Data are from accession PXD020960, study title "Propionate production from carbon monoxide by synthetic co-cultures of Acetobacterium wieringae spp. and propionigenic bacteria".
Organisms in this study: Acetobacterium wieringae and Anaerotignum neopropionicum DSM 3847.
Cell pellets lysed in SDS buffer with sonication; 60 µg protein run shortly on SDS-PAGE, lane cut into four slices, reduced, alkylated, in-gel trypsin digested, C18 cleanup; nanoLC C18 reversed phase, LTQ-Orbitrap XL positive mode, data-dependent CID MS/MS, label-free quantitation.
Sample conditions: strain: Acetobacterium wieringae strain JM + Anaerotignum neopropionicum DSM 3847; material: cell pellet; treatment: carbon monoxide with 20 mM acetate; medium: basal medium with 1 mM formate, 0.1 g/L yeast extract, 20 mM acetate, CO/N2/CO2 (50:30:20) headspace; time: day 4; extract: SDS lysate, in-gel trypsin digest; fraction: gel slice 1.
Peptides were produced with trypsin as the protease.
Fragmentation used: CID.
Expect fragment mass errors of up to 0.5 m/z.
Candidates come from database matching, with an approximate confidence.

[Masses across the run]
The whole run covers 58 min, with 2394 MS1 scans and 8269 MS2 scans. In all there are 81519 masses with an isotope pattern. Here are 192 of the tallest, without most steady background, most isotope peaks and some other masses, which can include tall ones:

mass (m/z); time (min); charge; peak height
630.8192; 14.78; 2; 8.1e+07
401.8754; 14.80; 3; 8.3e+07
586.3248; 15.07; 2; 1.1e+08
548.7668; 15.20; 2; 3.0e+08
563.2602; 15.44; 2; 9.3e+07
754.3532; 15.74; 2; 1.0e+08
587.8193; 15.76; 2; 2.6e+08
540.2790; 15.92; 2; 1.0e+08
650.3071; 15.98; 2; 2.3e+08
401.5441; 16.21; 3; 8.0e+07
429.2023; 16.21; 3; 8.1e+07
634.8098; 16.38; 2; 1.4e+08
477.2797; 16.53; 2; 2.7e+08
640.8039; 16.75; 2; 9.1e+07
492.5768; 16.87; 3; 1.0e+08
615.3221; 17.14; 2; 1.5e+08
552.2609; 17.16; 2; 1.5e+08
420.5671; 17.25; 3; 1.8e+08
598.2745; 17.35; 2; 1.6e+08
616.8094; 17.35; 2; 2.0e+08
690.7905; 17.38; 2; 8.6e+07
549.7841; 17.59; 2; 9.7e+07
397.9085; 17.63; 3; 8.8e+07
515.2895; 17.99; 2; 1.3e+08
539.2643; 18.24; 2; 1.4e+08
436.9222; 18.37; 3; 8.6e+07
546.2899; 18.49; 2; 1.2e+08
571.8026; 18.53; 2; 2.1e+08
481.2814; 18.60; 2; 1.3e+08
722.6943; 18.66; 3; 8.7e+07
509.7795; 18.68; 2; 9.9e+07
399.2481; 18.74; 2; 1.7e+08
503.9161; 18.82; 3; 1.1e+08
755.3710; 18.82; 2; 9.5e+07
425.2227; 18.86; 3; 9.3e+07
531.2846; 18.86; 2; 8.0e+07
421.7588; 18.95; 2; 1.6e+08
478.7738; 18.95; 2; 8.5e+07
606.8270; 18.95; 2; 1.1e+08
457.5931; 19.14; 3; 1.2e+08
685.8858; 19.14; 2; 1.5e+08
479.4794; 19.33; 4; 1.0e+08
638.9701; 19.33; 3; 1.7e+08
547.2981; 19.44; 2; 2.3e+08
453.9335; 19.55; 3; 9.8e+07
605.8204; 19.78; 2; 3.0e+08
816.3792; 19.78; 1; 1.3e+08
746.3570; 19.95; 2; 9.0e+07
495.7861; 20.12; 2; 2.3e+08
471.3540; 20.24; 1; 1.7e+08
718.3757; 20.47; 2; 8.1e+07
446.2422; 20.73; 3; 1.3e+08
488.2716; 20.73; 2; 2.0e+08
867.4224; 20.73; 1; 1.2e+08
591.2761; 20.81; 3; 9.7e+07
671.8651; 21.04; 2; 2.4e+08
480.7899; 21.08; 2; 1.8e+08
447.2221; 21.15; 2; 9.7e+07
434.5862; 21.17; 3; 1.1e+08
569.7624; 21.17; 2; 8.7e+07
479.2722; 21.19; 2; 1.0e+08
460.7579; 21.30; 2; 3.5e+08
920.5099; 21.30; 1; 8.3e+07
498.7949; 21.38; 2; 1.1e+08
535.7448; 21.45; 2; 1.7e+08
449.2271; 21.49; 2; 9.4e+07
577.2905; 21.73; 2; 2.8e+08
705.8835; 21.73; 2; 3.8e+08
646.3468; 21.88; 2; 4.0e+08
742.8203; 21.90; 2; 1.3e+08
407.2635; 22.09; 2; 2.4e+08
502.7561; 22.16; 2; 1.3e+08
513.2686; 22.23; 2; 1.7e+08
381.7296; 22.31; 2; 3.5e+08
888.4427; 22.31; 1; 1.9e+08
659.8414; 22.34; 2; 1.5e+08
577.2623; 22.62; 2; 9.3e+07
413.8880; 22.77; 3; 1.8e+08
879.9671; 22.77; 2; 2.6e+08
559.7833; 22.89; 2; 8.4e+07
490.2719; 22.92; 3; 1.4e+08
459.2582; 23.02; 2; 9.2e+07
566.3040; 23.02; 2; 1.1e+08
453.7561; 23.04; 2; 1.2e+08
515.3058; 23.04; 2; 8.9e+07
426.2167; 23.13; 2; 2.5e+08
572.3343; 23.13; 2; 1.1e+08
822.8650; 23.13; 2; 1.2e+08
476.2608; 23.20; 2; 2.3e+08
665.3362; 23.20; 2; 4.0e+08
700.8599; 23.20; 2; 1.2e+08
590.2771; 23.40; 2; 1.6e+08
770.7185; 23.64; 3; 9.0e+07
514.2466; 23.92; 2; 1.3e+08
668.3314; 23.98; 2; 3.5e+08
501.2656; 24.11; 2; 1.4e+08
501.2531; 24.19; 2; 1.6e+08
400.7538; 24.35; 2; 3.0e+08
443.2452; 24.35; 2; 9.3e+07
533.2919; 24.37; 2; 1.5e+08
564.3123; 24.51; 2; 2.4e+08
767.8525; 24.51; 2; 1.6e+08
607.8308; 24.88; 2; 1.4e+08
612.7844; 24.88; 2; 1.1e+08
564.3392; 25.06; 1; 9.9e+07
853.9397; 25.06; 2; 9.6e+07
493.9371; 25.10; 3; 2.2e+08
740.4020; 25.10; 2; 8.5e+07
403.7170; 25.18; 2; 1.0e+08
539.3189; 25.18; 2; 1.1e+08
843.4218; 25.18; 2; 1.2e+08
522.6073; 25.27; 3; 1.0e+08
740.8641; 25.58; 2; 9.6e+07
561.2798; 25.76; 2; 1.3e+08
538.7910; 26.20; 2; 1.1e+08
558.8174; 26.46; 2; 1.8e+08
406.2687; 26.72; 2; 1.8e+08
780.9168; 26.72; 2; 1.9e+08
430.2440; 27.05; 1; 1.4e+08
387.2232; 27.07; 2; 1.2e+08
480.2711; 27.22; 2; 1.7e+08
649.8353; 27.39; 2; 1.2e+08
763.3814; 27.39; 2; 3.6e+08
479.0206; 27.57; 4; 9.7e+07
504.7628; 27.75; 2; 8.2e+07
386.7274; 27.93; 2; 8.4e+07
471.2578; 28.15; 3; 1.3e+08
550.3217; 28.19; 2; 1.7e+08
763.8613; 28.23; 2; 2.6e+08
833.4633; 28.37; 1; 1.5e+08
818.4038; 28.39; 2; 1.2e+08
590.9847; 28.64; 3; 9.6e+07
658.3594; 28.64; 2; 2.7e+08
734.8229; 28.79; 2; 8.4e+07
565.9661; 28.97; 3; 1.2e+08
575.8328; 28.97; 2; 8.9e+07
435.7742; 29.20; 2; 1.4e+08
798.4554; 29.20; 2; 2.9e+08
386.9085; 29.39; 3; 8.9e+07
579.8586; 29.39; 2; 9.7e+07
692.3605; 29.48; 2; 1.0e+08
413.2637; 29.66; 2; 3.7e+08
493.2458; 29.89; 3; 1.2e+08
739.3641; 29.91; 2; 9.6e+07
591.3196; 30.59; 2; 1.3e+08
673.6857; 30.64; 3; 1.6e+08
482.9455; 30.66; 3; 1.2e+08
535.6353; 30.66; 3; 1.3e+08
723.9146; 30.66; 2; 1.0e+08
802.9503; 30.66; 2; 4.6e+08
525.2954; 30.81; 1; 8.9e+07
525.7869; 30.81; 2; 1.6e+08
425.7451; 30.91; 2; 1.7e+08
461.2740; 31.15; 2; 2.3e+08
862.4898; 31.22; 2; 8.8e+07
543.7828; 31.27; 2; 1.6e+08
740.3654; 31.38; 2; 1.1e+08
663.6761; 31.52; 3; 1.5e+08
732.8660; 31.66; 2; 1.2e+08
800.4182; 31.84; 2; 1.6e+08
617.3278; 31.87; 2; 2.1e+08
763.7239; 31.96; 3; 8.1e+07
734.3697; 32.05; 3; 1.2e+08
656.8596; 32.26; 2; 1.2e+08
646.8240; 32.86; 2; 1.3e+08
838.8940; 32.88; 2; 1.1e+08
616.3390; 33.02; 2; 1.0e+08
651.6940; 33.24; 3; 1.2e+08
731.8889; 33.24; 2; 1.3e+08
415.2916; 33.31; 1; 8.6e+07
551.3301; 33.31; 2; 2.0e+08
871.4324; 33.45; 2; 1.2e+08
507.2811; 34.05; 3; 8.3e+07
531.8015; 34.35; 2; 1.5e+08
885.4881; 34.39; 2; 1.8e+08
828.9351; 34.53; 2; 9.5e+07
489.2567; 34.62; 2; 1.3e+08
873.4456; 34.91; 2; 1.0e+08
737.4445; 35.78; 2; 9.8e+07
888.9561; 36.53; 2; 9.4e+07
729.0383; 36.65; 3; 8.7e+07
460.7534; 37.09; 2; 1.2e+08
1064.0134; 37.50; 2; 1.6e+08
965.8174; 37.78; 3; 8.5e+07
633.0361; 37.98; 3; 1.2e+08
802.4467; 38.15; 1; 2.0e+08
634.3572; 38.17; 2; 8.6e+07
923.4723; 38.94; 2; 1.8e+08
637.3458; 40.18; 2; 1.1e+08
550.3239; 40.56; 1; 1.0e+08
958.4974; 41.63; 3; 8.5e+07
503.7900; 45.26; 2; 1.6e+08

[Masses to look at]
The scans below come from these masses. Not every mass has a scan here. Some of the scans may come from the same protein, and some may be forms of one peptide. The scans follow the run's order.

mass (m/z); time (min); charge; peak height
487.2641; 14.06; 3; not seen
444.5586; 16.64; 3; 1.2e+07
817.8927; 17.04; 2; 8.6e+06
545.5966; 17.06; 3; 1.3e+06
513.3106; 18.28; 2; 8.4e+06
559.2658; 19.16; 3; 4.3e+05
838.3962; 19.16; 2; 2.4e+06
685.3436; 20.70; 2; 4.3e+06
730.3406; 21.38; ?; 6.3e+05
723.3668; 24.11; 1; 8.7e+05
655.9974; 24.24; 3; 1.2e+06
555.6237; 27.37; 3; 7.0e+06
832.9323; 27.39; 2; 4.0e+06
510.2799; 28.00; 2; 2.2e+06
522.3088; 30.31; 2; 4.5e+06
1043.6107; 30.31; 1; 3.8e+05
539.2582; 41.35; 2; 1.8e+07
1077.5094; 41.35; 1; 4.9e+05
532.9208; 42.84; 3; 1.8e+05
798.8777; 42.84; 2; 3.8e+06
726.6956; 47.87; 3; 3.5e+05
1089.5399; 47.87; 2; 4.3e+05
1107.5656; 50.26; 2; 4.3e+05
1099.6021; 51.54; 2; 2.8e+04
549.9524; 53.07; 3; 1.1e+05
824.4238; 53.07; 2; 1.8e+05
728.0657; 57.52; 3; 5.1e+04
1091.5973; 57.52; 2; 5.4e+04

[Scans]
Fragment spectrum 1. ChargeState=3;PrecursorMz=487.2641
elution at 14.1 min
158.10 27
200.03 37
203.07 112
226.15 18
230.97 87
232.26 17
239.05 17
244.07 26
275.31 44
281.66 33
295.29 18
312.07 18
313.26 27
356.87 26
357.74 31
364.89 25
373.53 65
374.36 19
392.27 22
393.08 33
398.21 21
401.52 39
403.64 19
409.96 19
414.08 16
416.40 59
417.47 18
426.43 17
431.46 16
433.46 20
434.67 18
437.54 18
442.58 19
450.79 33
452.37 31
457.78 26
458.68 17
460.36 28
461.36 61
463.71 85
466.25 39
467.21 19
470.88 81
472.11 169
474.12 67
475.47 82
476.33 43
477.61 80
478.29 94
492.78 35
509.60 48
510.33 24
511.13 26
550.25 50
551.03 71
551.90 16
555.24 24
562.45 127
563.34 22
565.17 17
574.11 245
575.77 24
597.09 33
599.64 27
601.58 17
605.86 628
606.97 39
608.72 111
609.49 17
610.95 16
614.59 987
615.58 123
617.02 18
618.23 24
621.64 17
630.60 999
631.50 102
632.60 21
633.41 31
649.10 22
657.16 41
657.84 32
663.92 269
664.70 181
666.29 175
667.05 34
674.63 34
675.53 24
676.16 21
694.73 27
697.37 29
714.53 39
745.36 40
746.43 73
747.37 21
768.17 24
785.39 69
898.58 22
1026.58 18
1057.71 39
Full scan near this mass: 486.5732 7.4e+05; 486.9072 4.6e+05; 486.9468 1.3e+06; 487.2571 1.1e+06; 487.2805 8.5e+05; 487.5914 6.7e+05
Interpretation: KNC(+57.02)PVDAITGEKK
Conf.: probable, 90%
Source protein: NADH-quinone oxidoreductase subunit NuoF (FXB42_01830, A0A5D0WX77)
Peak identities: 275.31 [y2], 203.07 [y3 2+], 461.36 [y4], 562.45 [y5], 746.43 [y7], 1057.71 [y10], 666.29 [y12 2+], 357.74 [b6 2+], 785.39 [b7], 898.58 [b8], 563.34 [y5 13C], 747.37 [y7 13C]

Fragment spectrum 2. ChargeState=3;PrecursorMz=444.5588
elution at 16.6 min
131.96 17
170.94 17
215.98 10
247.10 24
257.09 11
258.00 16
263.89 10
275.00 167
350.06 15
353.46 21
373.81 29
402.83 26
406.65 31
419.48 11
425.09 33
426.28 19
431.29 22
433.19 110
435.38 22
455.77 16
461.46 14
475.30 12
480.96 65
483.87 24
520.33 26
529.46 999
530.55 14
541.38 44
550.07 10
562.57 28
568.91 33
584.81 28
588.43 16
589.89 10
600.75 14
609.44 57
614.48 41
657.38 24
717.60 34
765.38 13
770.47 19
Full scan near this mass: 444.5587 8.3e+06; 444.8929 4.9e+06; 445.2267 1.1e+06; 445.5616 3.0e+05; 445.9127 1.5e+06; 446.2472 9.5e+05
Interpretation: NC(+57.02)PVDAITGEKK
Conf.: confident, 99%
Source protein: NADH-quinone oxidoreductase subunit NuoF (FXB42_01830, A0A5D0WX77)
Peak identities: 562.57 [y5], 373.81 [y7 2+], 431.29 [y8 2+], 480.96 [y9 2+], 609.44 [y11 2+], 275.00 [b2], 657.38 [b6], 247.10 [a2], 529.46 [y10 2+ or b10 2+]

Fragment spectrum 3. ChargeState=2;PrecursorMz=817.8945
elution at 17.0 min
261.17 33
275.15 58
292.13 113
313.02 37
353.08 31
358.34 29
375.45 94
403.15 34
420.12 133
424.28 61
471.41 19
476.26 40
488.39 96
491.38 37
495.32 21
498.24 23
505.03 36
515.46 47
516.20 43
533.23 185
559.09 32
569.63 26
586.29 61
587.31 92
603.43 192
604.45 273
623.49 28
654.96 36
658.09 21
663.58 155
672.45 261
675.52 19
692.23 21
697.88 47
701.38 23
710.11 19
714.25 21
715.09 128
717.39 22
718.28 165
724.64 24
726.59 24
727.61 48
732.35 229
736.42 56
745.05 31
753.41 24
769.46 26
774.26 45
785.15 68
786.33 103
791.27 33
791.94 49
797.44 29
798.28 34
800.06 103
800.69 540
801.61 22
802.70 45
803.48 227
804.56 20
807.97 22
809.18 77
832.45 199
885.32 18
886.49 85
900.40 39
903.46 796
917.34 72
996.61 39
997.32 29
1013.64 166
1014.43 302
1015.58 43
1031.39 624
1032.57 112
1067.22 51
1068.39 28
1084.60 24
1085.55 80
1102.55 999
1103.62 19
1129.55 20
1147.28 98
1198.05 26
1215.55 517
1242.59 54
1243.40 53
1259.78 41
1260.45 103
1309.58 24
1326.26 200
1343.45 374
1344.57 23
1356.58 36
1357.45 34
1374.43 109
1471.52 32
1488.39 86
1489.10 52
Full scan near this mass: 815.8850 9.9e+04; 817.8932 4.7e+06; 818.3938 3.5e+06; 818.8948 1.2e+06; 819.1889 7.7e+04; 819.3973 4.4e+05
Interpretation: YQQLAQANDDLNNK
Conf.: confident, 99%
Source protein: Glucose-6-phosphate isomerase (pgi, A0A5D0WNW3)
Peak identities: 261.17 [y2], 375.45 [y3], 488.39 [y4], 603.43 [y5], 718.28 [y6], 832.45 [y7], 903.46 [y8], 1031.39 [y9], 1102.55 [y10], 1215.55 [y11], 1343.45 [y12], 672.45 [y12 2+], 292.13 [b2], 420.12 [b3], 533.23 [b4], 604.45 [b5], 732.35 [b6], 803.48 [b7], 917.34 [b8], 1147.28 [b10], 1260.45 [b11], 1374.43 [b12], 701.38 [y6-NH3], 885.32 [y8-H2O], 886.49 [y8-NH3], 1084.60 [y10-H2O], 1085.55 [y10-NH3], 663.58 [y12-H2O 2+], 275.15 [b2-NH3], 403.15 [b3-NH3], 587.31 [b5-NH3], 714.25 [b6-H2O], 786.33 [b7-NH3], 900.40 [b8-NH3], 1129.55 [b10-H2O], 1242.59 [b11-H2O], 1356.58 [b12-H2O], 1014.43 [b9-H2O or y9-NH3], 804.56 [b7 13C], 1103.62 [y10 13C], 1344.57 [y12 13C]

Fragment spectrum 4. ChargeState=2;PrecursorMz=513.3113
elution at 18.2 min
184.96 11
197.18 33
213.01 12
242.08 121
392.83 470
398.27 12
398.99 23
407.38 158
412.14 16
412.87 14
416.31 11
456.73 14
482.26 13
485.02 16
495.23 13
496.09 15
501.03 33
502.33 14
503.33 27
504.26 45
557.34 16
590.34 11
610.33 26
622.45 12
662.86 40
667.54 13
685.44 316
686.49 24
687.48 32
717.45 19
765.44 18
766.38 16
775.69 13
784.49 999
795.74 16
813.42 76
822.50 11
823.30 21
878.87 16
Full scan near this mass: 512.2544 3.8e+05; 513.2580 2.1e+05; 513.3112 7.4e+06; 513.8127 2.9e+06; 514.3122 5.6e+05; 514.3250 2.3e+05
Interpretation: LKPPFPAQK
Conf.: confident, 98%
Source protein: NADH-quinone oxidoreductase subunit NuoF (FXB42_01830, A0A5D0WX77)
Peak identities: 687.48 [y6], 784.49 [y7], 392.83 [y7 2+], 242.08 [b2], 504.26 [prec-H2O 2+]

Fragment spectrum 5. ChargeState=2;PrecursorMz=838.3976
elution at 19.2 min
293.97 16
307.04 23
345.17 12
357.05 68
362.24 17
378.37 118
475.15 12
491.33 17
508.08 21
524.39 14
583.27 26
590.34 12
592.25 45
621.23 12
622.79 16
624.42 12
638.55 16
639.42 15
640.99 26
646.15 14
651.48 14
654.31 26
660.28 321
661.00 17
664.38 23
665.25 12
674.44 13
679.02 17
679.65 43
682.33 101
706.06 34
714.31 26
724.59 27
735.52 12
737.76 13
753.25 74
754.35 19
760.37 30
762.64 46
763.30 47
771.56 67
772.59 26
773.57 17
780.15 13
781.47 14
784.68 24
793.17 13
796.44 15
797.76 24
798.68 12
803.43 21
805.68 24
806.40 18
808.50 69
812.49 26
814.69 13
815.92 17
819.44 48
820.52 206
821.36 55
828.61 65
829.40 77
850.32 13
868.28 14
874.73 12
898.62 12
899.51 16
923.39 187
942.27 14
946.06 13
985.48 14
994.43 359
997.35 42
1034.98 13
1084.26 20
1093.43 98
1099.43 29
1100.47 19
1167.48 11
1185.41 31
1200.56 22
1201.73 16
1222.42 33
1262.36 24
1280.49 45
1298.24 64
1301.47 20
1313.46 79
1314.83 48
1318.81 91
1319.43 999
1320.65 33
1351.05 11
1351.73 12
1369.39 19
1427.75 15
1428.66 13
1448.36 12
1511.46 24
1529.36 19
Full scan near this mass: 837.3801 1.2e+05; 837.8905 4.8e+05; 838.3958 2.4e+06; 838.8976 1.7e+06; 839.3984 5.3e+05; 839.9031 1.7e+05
Interpretation: VGAEPEVADESTIAC(+57.02)K
Conf.: confident, 99%
Source protein: Pyruvate:ferredoxin oxidoreductase (nifJ_1, A0A136WID6, Anaerotignum neopropionicum)
Peak identities: 307.04 [y2], 378.37 [y3], 592.25 [y5], 808.50 [y7], 923.39 [y8], 994.43 [y9], 1093.43 [y10], 1222.42 [y11], 1319.43 [y12], 660.28 [y12 2+], 760.37 [y14 2+], 357.05 [b4], 583.27 [b6], 682.33 [b7], 753.25 [b8], 997.35 [b10], 1084.26 [b11], 1185.41 [b12], 664.38 [b7-H2O], 1280.49 [b13-H2O], 654.31 [a7], 829.40 [prec-H2O 2+], 665.25 [b7-H2O 13C], 754.35 [b8 13C]

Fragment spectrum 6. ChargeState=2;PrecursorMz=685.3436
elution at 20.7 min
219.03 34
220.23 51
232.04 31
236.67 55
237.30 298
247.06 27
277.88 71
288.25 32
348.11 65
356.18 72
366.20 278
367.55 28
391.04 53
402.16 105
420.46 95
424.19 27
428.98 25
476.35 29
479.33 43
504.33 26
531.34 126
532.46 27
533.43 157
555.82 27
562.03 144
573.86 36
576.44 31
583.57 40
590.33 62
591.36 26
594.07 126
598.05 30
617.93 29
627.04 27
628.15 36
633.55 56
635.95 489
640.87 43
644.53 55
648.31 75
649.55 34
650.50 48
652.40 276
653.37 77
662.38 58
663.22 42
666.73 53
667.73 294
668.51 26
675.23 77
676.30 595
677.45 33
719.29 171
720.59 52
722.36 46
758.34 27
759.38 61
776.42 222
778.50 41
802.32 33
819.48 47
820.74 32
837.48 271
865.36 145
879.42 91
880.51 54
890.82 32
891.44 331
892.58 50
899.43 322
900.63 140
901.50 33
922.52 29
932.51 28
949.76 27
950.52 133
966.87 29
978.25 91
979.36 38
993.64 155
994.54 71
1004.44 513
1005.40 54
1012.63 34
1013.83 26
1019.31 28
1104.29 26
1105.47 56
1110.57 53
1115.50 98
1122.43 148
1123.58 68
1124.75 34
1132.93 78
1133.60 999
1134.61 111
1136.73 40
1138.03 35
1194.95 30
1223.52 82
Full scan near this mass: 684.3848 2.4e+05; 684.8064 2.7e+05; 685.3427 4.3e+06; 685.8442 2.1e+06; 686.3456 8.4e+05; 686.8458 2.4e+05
Interpretation: VHEIDQDIC(+57.02)IK
Conf.: confident, 99%
Source protein: NADH-quinone oxidoreductase subunit NuoF (FXB42_01830, A0A5D0WX77)
Peak identities: 420.46 [y3], 533.43 [y4], 648.31 [y5], 776.42 [y6], 891.44 [y7], 1004.44 [y8], 1133.60 [y9], 635.95 [y10 2+], 237.30 [b2], 366.20 [b3], 479.33 [b4], 722.36 [b6], 837.48 [b7], 950.52 [b8], 1110.57 [b9], 1223.52 [b10], 402.16 [y3-H2O], 759.38 [y6-NH3], 1115.50 [y9-H2O], 348.11 [b3-H2O], 819.48 [b7-H2O], 932.51 [b8-H2O], 922.52 [a8], 676.30 [prec-H2O 2+], 892.58 [y7 13C], 1005.40 [y8 13C], 1134.61 [y9 13C]

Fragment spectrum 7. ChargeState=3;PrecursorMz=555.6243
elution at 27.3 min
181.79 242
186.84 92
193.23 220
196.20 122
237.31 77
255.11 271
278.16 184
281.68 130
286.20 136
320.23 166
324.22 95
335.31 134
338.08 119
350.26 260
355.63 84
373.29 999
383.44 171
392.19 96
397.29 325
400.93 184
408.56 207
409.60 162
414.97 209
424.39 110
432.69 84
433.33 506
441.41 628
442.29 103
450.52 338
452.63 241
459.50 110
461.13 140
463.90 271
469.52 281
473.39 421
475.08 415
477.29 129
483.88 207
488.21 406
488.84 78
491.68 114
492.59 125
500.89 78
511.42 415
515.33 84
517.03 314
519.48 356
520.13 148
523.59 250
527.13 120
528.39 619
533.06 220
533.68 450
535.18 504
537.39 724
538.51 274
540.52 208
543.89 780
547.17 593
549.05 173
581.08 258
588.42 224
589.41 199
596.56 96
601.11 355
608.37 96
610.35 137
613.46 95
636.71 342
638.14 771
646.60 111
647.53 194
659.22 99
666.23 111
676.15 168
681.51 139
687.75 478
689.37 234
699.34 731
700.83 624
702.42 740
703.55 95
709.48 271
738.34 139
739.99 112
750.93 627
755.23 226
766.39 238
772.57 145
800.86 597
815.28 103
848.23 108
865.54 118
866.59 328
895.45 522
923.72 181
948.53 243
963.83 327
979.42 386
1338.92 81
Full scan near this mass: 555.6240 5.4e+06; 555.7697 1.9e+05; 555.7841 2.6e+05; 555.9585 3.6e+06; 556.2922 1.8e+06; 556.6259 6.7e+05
Interpretation: SC(+57.02)KPLLTYTIDPEK
Conf.: confident, 99%
Source protein: NADH-quinone oxidoreductase subunit NuoF (FXB42_01830, A0A5D0WX77)
Peak identities: 373.29 [y3], 488.21 [y4], 601.11 [y5], 702.42 [y6], 865.54 [y7], 433.33 [y7 2+], 483.88 [y8 2+], 540.52 [y9 2+], 709.48 [y12 2+], 237.31 [b4 2+], 699.34 [b6], 350.26 [b6 2+], 400.93 [b7 2+], 533.06 [b9 2+], 681.51 [b6-H2O], 703.55 [y6 13C]

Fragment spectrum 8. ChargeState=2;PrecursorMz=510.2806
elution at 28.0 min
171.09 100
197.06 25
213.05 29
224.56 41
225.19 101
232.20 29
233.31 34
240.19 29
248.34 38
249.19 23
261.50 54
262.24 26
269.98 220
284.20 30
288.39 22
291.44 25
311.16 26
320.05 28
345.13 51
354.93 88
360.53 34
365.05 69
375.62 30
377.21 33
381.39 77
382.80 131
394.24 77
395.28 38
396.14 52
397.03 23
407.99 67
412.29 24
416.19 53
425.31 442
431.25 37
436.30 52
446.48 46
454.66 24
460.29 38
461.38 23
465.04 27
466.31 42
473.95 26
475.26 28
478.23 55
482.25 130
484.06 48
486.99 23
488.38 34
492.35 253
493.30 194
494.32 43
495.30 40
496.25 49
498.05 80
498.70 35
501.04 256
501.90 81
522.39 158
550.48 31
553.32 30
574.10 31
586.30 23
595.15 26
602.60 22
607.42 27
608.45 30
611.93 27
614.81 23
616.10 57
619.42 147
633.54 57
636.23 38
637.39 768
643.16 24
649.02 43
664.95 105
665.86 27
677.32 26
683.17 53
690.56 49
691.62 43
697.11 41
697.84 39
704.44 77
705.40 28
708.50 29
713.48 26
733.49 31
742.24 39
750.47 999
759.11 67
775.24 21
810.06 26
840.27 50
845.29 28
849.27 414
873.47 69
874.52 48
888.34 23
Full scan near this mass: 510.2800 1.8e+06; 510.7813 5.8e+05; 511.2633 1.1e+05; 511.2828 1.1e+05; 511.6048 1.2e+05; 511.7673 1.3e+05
Interpretation: GLVLDNFNK
Conf.: confident, 99%
Source protein: Chemotaxis protein CheA (LNN31_12390, A0ABY6HDM1)
Peak identities: 407.99 [y3], 522.39 [y4], 637.39 [y5], 750.47 [y6], 849.27 [y7], 425.31 [y7 2+], 482.25 [y8 2+], 171.09 [b2], 269.98 [b3], 498.05 [b5], 365.05 [b4-H2O], 595.15 [b6-NH3], 742.24 [b7-NH3], 501.04 [prec-H2O 2+]

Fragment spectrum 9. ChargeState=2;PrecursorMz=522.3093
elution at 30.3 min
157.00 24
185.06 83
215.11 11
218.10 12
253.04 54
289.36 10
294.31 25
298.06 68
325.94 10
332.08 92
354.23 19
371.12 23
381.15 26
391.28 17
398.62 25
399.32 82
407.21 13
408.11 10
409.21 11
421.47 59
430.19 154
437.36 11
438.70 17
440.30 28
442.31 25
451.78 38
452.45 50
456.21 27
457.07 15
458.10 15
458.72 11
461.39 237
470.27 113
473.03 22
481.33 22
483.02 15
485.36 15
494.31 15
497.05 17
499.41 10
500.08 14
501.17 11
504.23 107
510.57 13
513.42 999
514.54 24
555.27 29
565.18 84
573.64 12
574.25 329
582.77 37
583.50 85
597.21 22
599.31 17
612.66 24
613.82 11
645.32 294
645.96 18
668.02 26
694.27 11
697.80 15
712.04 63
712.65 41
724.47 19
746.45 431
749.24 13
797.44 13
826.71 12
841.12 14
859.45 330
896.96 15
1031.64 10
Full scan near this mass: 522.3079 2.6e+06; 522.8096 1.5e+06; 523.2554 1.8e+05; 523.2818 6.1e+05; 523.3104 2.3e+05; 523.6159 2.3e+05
Interpretation: ALLTALENAK
Conf.: confident, 99%
Source protein: Pyruvate:ferredoxin oxidoreductase (nifJ_1, A0A136WID6, Anaerotignum neopropionicum)
Peak identities: 332.08 [y3], 461.39 [y4], 574.25 [y5], 645.32 [y6], 746.45 [y7], 859.45 [y8], 430.19 [y8 2+], 185.06 [b2], 298.06 [b3], 399.32 [b4], 470.27 [b5], 583.50 [b6], 381.15 [b4-H2O], 452.45 [b5-H2O], 565.18 [b6-H2O], 157.00 [a2], 371.12 [a4], 442.31 [a5], 555.27 [a6], 513.42 [prec-H2O 2+]

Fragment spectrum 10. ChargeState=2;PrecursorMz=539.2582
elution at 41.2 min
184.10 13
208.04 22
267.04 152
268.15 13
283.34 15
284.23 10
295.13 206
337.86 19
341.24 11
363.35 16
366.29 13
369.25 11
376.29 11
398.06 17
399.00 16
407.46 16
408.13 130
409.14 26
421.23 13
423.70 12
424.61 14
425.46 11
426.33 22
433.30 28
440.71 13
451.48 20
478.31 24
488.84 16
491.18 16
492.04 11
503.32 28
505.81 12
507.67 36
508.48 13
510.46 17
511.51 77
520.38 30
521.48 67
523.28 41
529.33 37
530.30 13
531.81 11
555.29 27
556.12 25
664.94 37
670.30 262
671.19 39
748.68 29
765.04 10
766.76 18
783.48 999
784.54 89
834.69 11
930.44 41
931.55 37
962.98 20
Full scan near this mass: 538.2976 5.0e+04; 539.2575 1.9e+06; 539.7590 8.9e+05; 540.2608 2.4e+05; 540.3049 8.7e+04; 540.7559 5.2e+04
Interpretation: FFLDFTC(+57.02)K
Conf.: confident, 99%
Source protein: NADH-quinone oxidoreductase subunit NuoF (FXB42_01830, A0A5D0WX77)
Peak identities: 408.13 [y3], 555.29 [y4], 783.48 [y6], 930.44 [y7], 295.13 [b2], 523.28 [b4], 267.04 [a2], 670.30 [y5 or b5], 409.14 [y3 13C], 784.54 [y6 13C]

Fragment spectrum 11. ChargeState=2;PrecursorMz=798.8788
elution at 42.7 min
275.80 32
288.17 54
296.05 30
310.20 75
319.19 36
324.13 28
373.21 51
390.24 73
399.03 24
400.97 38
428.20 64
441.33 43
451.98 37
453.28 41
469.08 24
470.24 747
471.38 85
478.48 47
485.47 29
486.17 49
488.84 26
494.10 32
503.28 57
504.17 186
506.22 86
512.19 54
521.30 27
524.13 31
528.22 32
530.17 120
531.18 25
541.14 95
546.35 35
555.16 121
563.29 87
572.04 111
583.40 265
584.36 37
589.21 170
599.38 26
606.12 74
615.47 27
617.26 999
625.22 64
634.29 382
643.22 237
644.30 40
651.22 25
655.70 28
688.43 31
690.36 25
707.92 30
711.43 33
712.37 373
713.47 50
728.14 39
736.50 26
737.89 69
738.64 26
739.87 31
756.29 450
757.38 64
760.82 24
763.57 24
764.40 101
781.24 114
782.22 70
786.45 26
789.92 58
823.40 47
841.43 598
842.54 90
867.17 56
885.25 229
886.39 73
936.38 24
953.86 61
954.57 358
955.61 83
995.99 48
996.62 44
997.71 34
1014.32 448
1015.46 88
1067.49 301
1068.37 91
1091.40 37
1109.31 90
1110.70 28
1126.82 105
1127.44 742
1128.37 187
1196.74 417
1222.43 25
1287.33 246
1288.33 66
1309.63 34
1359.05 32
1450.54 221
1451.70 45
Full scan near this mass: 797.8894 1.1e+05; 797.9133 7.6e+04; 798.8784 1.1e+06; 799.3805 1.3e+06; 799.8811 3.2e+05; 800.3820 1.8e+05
Interpretation: DGDIELLEELC(+57.02)YK
Conf.: confident, 99%
Source protein: NADH-quinone oxidoreductase subunit NuoF (FXB42_01830, A0A5D0WX77)
Peak identities: 310.20 [y2], 470.24 [y3], 583.40 [y4], 712.37 [y5], 841.43 [y6], 954.57 [y7], 1067.49 [y8], 1196.74 [y9], 1309.63 [y10], 288.17 [b3], 400.97 [b4], 530.17 [b5], 643.22 [b6], 756.29 [b7], 885.25 [b8], 1014.32 [b9], 1127.44 [b10], 1287.33 [b11], 1450.54 [b12], 823.40 [y6-H2O], 936.38 [y7-H2O], 512.19 [b5-H2O], 625.22 [b6-H2O], 1109.31 [b10-H2O], 373.21 [a4], 471.38 [y3 13C], 531.18 [b5 13C], 584.36 [y4 13C], 644.30 [b6 13C], 713.47 [y5 13C], 757.38 [b7 13C], 842.54 [y6 13C], 886.39 [b8 13C], 955.61 [y7 13C], 1015.46 [b9 13C], 1068.37 [y8 13C], 1128.37 [b10 13C], 1288.33 [b11 13C], 1451.70 [b12 13C]

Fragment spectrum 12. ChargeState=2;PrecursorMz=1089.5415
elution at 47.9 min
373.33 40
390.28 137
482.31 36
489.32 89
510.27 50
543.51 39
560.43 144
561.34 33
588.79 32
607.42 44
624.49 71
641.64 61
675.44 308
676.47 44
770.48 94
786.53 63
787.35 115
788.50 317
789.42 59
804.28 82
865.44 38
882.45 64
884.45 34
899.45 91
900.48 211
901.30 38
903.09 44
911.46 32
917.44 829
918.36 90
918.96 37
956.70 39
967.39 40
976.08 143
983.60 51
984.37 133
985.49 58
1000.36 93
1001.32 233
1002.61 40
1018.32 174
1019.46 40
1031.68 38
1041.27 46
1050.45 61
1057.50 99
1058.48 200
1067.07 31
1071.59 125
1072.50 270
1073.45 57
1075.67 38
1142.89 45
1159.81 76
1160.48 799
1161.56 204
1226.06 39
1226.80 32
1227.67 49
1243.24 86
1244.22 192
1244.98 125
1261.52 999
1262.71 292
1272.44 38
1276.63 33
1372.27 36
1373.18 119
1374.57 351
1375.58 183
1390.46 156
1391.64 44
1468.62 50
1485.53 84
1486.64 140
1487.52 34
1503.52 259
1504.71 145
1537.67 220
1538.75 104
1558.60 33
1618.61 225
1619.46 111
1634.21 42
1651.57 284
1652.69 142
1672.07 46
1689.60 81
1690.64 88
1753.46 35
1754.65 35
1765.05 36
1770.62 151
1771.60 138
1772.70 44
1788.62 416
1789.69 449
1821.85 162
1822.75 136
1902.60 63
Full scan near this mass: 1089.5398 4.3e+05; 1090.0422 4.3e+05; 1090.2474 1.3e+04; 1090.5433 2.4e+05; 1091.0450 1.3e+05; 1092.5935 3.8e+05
Interpretation: NLEGLNYLTGWEIDAVNEK
Conf.: confident, 99%
Source protein: Glucose-6-phosphate isomerase (pgi, A0A5D0WNW3)
Peak identities: 390.28 [y3], 489.32 [y4], 560.43 [y5], 675.44 [y6], 788.50 [y7], 1160.48 [y10], 1261.52 [y11], 1374.57 [y12], 1537.67 [y13], 1651.57 [y14], 1821.85 [y16], 911.46 [y16 2+], 976.08 [y17 2+], 804.28 [b7], 1018.32 [b9], 1390.46 [b12], 1503.52 [b13], 1618.61 [b14], 1689.60 [b15], 1788.62 [b16], 510.27 [b5-NH3], 787.35 [b7-NH3], 1000.36 [b9-H2O], 1001.32 [b9-NH3], 1057.50 [b10-H2O], 1058.48 [b10-NH3], 1485.53 [b13-H2O], 1486.64 [b13-NH3], 899.45 [b8-H2O or y8-H2O], 900.48 [b8-NH3 or y8-NH3], 917.44 [y8 or b8], 561.34 [y5 13C], 676.47 [y6 13C], 789.42 [y7 13C], 1019.46 [b9 13C], 1161.56 [y10 13C], 1262.71 [y11 13C], 1375.58 [y12 13C], 1391.64 [b12 13C], 1487.52 [b13-NH3 13C], 1504.71 [b13 13C], 1538.75 [y13 13C], 1619.46 [b14 13C], 1652.69 [y14 13C], 1690.64 [b15 13C], 1789.69 [b16 13C], 1822.75 [y16 13C]

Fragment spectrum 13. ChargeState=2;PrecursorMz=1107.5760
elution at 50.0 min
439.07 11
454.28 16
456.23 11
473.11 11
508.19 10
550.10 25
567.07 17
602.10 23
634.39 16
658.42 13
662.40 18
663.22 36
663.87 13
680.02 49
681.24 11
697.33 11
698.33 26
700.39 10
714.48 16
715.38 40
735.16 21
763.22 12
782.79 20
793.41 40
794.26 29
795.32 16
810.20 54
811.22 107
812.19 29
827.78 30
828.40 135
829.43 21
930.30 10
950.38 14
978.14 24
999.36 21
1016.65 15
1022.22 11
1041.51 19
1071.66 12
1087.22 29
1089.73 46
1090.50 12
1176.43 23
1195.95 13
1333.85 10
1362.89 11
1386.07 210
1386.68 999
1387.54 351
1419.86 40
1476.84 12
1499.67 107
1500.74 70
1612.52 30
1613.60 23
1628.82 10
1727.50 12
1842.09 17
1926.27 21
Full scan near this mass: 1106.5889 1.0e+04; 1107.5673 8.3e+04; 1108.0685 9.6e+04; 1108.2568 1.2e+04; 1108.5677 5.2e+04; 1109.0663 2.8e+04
Interpretation: MQLNDLLPLC(+57.02)DDEALLAAAK
Conf.: probable, 90%
Source protein: Pyruvate:ferredoxin oxidoreductase (nifJ_1, A0A136WID6, Anaerotignum neopropionicum)
Peak identities: 1176.43 [y11], 1386.68 [y13], 1499.67 [y14], 978.14 [y18 2+], 602.10 [b5], 715.38 [b6], 828.40 [b7], 999.36 [y10-NH3], 698.33 [b6-NH3], 810.20 [b7-H2O], 811.22 [b7-NH3], 812.19 [b7-NH3 13C], 829.43 [b7 13C], 1387.54 [y13 13C], 1500.74 [y14 13C]

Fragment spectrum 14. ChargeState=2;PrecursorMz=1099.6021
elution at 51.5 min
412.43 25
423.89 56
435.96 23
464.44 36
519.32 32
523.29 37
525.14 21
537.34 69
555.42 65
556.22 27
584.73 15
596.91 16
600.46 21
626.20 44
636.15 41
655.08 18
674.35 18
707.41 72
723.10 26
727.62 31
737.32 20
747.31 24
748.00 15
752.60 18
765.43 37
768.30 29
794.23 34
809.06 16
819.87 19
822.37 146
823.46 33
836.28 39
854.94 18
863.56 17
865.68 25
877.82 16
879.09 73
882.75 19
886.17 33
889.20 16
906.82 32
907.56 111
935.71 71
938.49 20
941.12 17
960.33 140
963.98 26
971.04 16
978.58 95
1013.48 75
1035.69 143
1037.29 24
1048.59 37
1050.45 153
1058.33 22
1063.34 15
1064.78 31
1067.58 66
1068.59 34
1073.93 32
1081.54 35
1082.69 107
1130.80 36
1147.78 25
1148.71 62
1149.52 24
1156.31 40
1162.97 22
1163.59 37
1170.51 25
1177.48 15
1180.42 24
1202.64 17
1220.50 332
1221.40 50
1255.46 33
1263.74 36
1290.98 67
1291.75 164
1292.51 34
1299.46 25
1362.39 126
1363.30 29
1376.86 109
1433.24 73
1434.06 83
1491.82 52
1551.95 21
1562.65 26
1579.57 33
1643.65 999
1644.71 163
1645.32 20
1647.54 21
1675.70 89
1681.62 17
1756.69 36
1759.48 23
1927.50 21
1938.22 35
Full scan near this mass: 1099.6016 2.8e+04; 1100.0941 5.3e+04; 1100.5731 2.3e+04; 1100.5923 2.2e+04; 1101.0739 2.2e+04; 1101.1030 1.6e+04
Interpretation: TAVGLLPIAAAGIDIDALM(+15.99)DGGK
Conf.: probable, 90%
Source protein: Glucose-6-phosphate isomerase (pgi, A0A5D0WNW3)
Peak identities: 523.29 [y5], 636.15 [y6], 707.41 [y7], 822.37 [y8], 1050.45 [y10], 1163.59 [y11], 1220.50 [y12], 1291.75 [y13], 1362.39 [y14], 1643.65 [y17], 879.09 [y18 2+], 963.98 [y20 2+], 555.42 [b6], 765.43 [b8], 907.56 [b10], 978.58 [b11], 1035.69 [b12], 1148.71 [b13], 1263.74 [b14], 1376.86 [b15], 1491.82 [b16], 1675.70 [b18], 1938.22 [b20], 537.34 [b6-H2O], 1130.80 [b13-H2O], 823.46 [y8 13C], 1149.52 [b13 13C], 1221.40 [y12 13C], 1363.30 [y14 13C], 1644.71 [y17 13C]

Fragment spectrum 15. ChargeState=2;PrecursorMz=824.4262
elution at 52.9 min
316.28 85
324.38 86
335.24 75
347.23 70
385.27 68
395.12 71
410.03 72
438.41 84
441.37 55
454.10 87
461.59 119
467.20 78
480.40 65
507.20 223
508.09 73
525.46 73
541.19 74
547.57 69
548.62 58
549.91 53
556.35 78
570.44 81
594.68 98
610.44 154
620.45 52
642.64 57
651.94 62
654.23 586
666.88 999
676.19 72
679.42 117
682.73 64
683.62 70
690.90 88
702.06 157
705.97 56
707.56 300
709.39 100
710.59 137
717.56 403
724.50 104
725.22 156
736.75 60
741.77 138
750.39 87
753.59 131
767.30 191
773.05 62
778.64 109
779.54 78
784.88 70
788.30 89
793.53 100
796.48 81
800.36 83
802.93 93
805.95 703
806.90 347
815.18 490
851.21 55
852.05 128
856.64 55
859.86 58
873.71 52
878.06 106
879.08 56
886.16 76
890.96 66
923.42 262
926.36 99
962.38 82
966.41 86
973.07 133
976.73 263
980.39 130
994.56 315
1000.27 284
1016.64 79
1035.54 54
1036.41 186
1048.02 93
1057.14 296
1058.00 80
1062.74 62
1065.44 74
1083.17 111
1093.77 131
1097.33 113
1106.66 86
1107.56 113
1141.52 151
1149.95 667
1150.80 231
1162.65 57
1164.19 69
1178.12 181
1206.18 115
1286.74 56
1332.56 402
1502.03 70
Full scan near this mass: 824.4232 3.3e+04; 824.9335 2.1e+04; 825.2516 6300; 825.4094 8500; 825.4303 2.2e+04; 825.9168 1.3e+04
Interpretation: DVTPAQIVAVFDNMK
Conf.: probable, 95%
Source protein: Pyruvate:ferredoxin oxidoreductase (nifJ_1, A0A136WID6, Anaerotignum neopropionicum)
Peak identities: 507.20 [y4], 654.23 [y5], 923.42 [y8], 1036.41 [y9], 1332.56 [y12], 666.88 [y12 2+], 717.56 [y13 2+], 316.28 [b3], 725.22 [b7], 994.56 [b10], 1141.52 [b11], 395.12 [b4-H2O], 385.27 [a4], 815.18 [prec-H2O 2+], 508.09 [y4 13C]

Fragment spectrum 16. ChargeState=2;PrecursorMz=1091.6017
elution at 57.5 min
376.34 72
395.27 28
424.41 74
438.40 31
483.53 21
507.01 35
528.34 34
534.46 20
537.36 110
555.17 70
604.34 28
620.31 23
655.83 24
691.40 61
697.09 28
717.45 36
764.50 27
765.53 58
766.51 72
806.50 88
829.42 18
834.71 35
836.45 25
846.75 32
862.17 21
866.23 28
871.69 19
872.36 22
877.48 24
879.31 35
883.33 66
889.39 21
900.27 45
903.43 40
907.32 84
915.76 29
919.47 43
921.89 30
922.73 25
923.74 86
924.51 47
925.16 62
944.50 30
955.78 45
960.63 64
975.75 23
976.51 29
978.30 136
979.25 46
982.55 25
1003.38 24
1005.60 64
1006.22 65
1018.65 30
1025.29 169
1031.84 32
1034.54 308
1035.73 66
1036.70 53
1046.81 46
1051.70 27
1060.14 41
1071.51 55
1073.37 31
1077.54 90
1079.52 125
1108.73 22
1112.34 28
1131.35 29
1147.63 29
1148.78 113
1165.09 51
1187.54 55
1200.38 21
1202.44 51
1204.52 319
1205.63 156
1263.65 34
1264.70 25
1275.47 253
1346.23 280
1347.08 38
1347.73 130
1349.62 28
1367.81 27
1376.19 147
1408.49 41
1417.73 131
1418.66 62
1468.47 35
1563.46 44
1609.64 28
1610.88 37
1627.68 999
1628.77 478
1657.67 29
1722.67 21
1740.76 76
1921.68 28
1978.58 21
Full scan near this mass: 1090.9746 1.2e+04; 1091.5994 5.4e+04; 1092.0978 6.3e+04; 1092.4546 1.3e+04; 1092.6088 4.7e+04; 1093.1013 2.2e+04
Against scan 14, the neutral mass is about 16.00 Da lighter. The peaks in common include scan 14's b6, b10, b11, b13 and b14. Shifted by that mass: that scan's y5 to 507.01, y6 to 620.31, y8 to 806.50, y10 to 1034.54, y12 to 1204.52.
Interpretation: TAVGLLPIAAAGIDIDALMDGGK
Conf.: confident, 99%
Source protein: Glucose-6-phosphate isomerase (pgi, A0A5D0WNW3)
Peak identities: 507.01 [y5], 620.31 [y6], 806.50 [y8], 919.47 [y9], 1034.54 [y10], 1204.52 [y12], 1275.47 [y13], 1346.23 [y14], 1417.73 [y15], 1627.68 [y17], 1740.76 [y18], 555.17 [b6], 836.45 [b9], 907.32 [b10], 978.30 [b11], 1148.78 [b13], 1263.65 [b14], 1609.64 [y17-H2O], 1722.67 [y18-H2O], 537.36 [b6-H2O], 889.39 [b10-H2O], 1657.67 [b18-H2O], 979.25 [b11 13C], 1035.73 [y10 13C], 1205.63 [y12 13C], 1264.70 [b14 13C], 1347.08 [y14 13C], 1418.66 [y15 13C], 1628.77 [y17 13C]

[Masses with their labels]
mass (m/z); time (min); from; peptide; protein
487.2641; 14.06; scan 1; KNC(+57.02)PVDAITGEKK; NADH-quinone oxidoreductase subunit NuoF (A0A5D0WX77)
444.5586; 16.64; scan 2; NC(+57.02)PVDAITGEKK; NADH-quinone oxidoreductase subunit NuoF (A0A5D0WX77)
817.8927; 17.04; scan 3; YQQLAQANDDLNNK; pgi
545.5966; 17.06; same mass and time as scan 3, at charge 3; YQQLAQANDDLNNK; pgi
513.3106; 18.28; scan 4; LKPPFPAQK; NADH-quinone oxidoreductase subunit NuoF (A0A5D0WX77)
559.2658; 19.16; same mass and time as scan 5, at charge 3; VGAEPEVADESTIAC(+57.02)K; Pyruvate:ferredoxin oxidoreductase (A0A136WID6)
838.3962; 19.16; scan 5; VGAEPEVADESTIAC(+57.02)K; Pyruvate:ferredoxin oxidoreductase (A0A136WID6)
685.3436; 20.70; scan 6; VHEIDQDIC(+57.02)IK; NADH-quinone oxidoreductase subunit NuoF (A0A5D0WX77)
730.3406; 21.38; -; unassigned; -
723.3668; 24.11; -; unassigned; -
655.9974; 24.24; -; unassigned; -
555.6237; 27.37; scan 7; SC(+57.02)KPLLTYTIDPEK; NADH-quinone oxidoreductase subunit NuoF (A0A5D0WX77)
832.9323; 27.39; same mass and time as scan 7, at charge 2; SC(+57.02)KPLLTYTIDPEK; NADH-quinone oxidoreductase subunit NuoF (A0A5D0WX77)
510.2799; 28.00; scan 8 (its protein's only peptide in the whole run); GLVLDNFNK; Chemotaxis protein CheA (A0ABY6HDM1) (rests on one peptide)
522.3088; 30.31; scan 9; ALLTALENAK; Pyruvate:ferredoxin oxidoreductase (A0A136WID6)
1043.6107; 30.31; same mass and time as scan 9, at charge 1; ALLTALENAK; Pyruvate:ferredoxin oxidoreductase (A0A136WID6)
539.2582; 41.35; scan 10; FFLDFTC(+57.02)K; NADH-quinone oxidoreductase subunit NuoF (A0A5D0WX77)
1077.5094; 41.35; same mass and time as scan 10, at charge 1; FFLDFTC(+57.02)K; NADH-quinone oxidoreductase subunit NuoF (A0A5D0WX77)
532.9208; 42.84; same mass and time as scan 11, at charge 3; DGDIELLEELC(+57.02)YK; NADH-quinone oxidoreductase subunit NuoF (A0A5D0WX77)
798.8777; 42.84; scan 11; DGDIELLEELC(+57.02)YK; NADH-quinone oxidoreductase subunit NuoF (A0A5D0WX77)
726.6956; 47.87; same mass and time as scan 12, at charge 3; NLEGLNYLTGWEIDAVNEK; pgi
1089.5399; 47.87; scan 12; NLEGLNYLTGWEIDAVNEK; pgi
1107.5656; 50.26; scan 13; MQLNDLLPLC(+57.02)DDEALLAAAK; Pyruvate:ferredoxin oxidoreductase (A0A136WID6)
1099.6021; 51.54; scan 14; TAVGLLPIAAAGIDIDALM(+15.99)DGGK; pgi
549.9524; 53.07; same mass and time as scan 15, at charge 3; DVTPAQIVAVFDNMK; Pyruvate:ferredoxin oxidoreductase (A0A136WID6)
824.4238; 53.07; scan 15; DVTPAQIVAVFDNMK; Pyruvate:ferredoxin oxidoreductase (A0A136WID6)
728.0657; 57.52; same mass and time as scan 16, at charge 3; TAVGLLPIAAAGIDIDALMDGGK; pgi
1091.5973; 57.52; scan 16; TAVGLLPIAAAGIDIDALMDGGK; pgi

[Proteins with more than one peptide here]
- Scans 1, 2, 4, 6, 7, 10 and 11: 7 peptides of NADH-quinone oxidoreductase subunit NuoF (FXB42_01830, A0A5D0WX77). These scans cover residues 289-297, 431-438, 468-480, 521-534, 543-555 and 557-567 of its 583 residues.
- Scans 3, 12, 14 and 16: 3 peptides of Glucose-6-phosphate isomerase (pgi, A0A5D0WNW3). These scans cover residues 21-34, 209-231 and 343-361 of its 445 residues.
- Scans 5, 9, 13 and 15: 4 peptides of Pyruvate:ferredoxin oxidoreductase (nifJ_1, A0A136WID6, Anaerotignum neopropionicum). These scans cover residues 369-383, 405-420, 894-913 and 931-940 of its 1177 residues.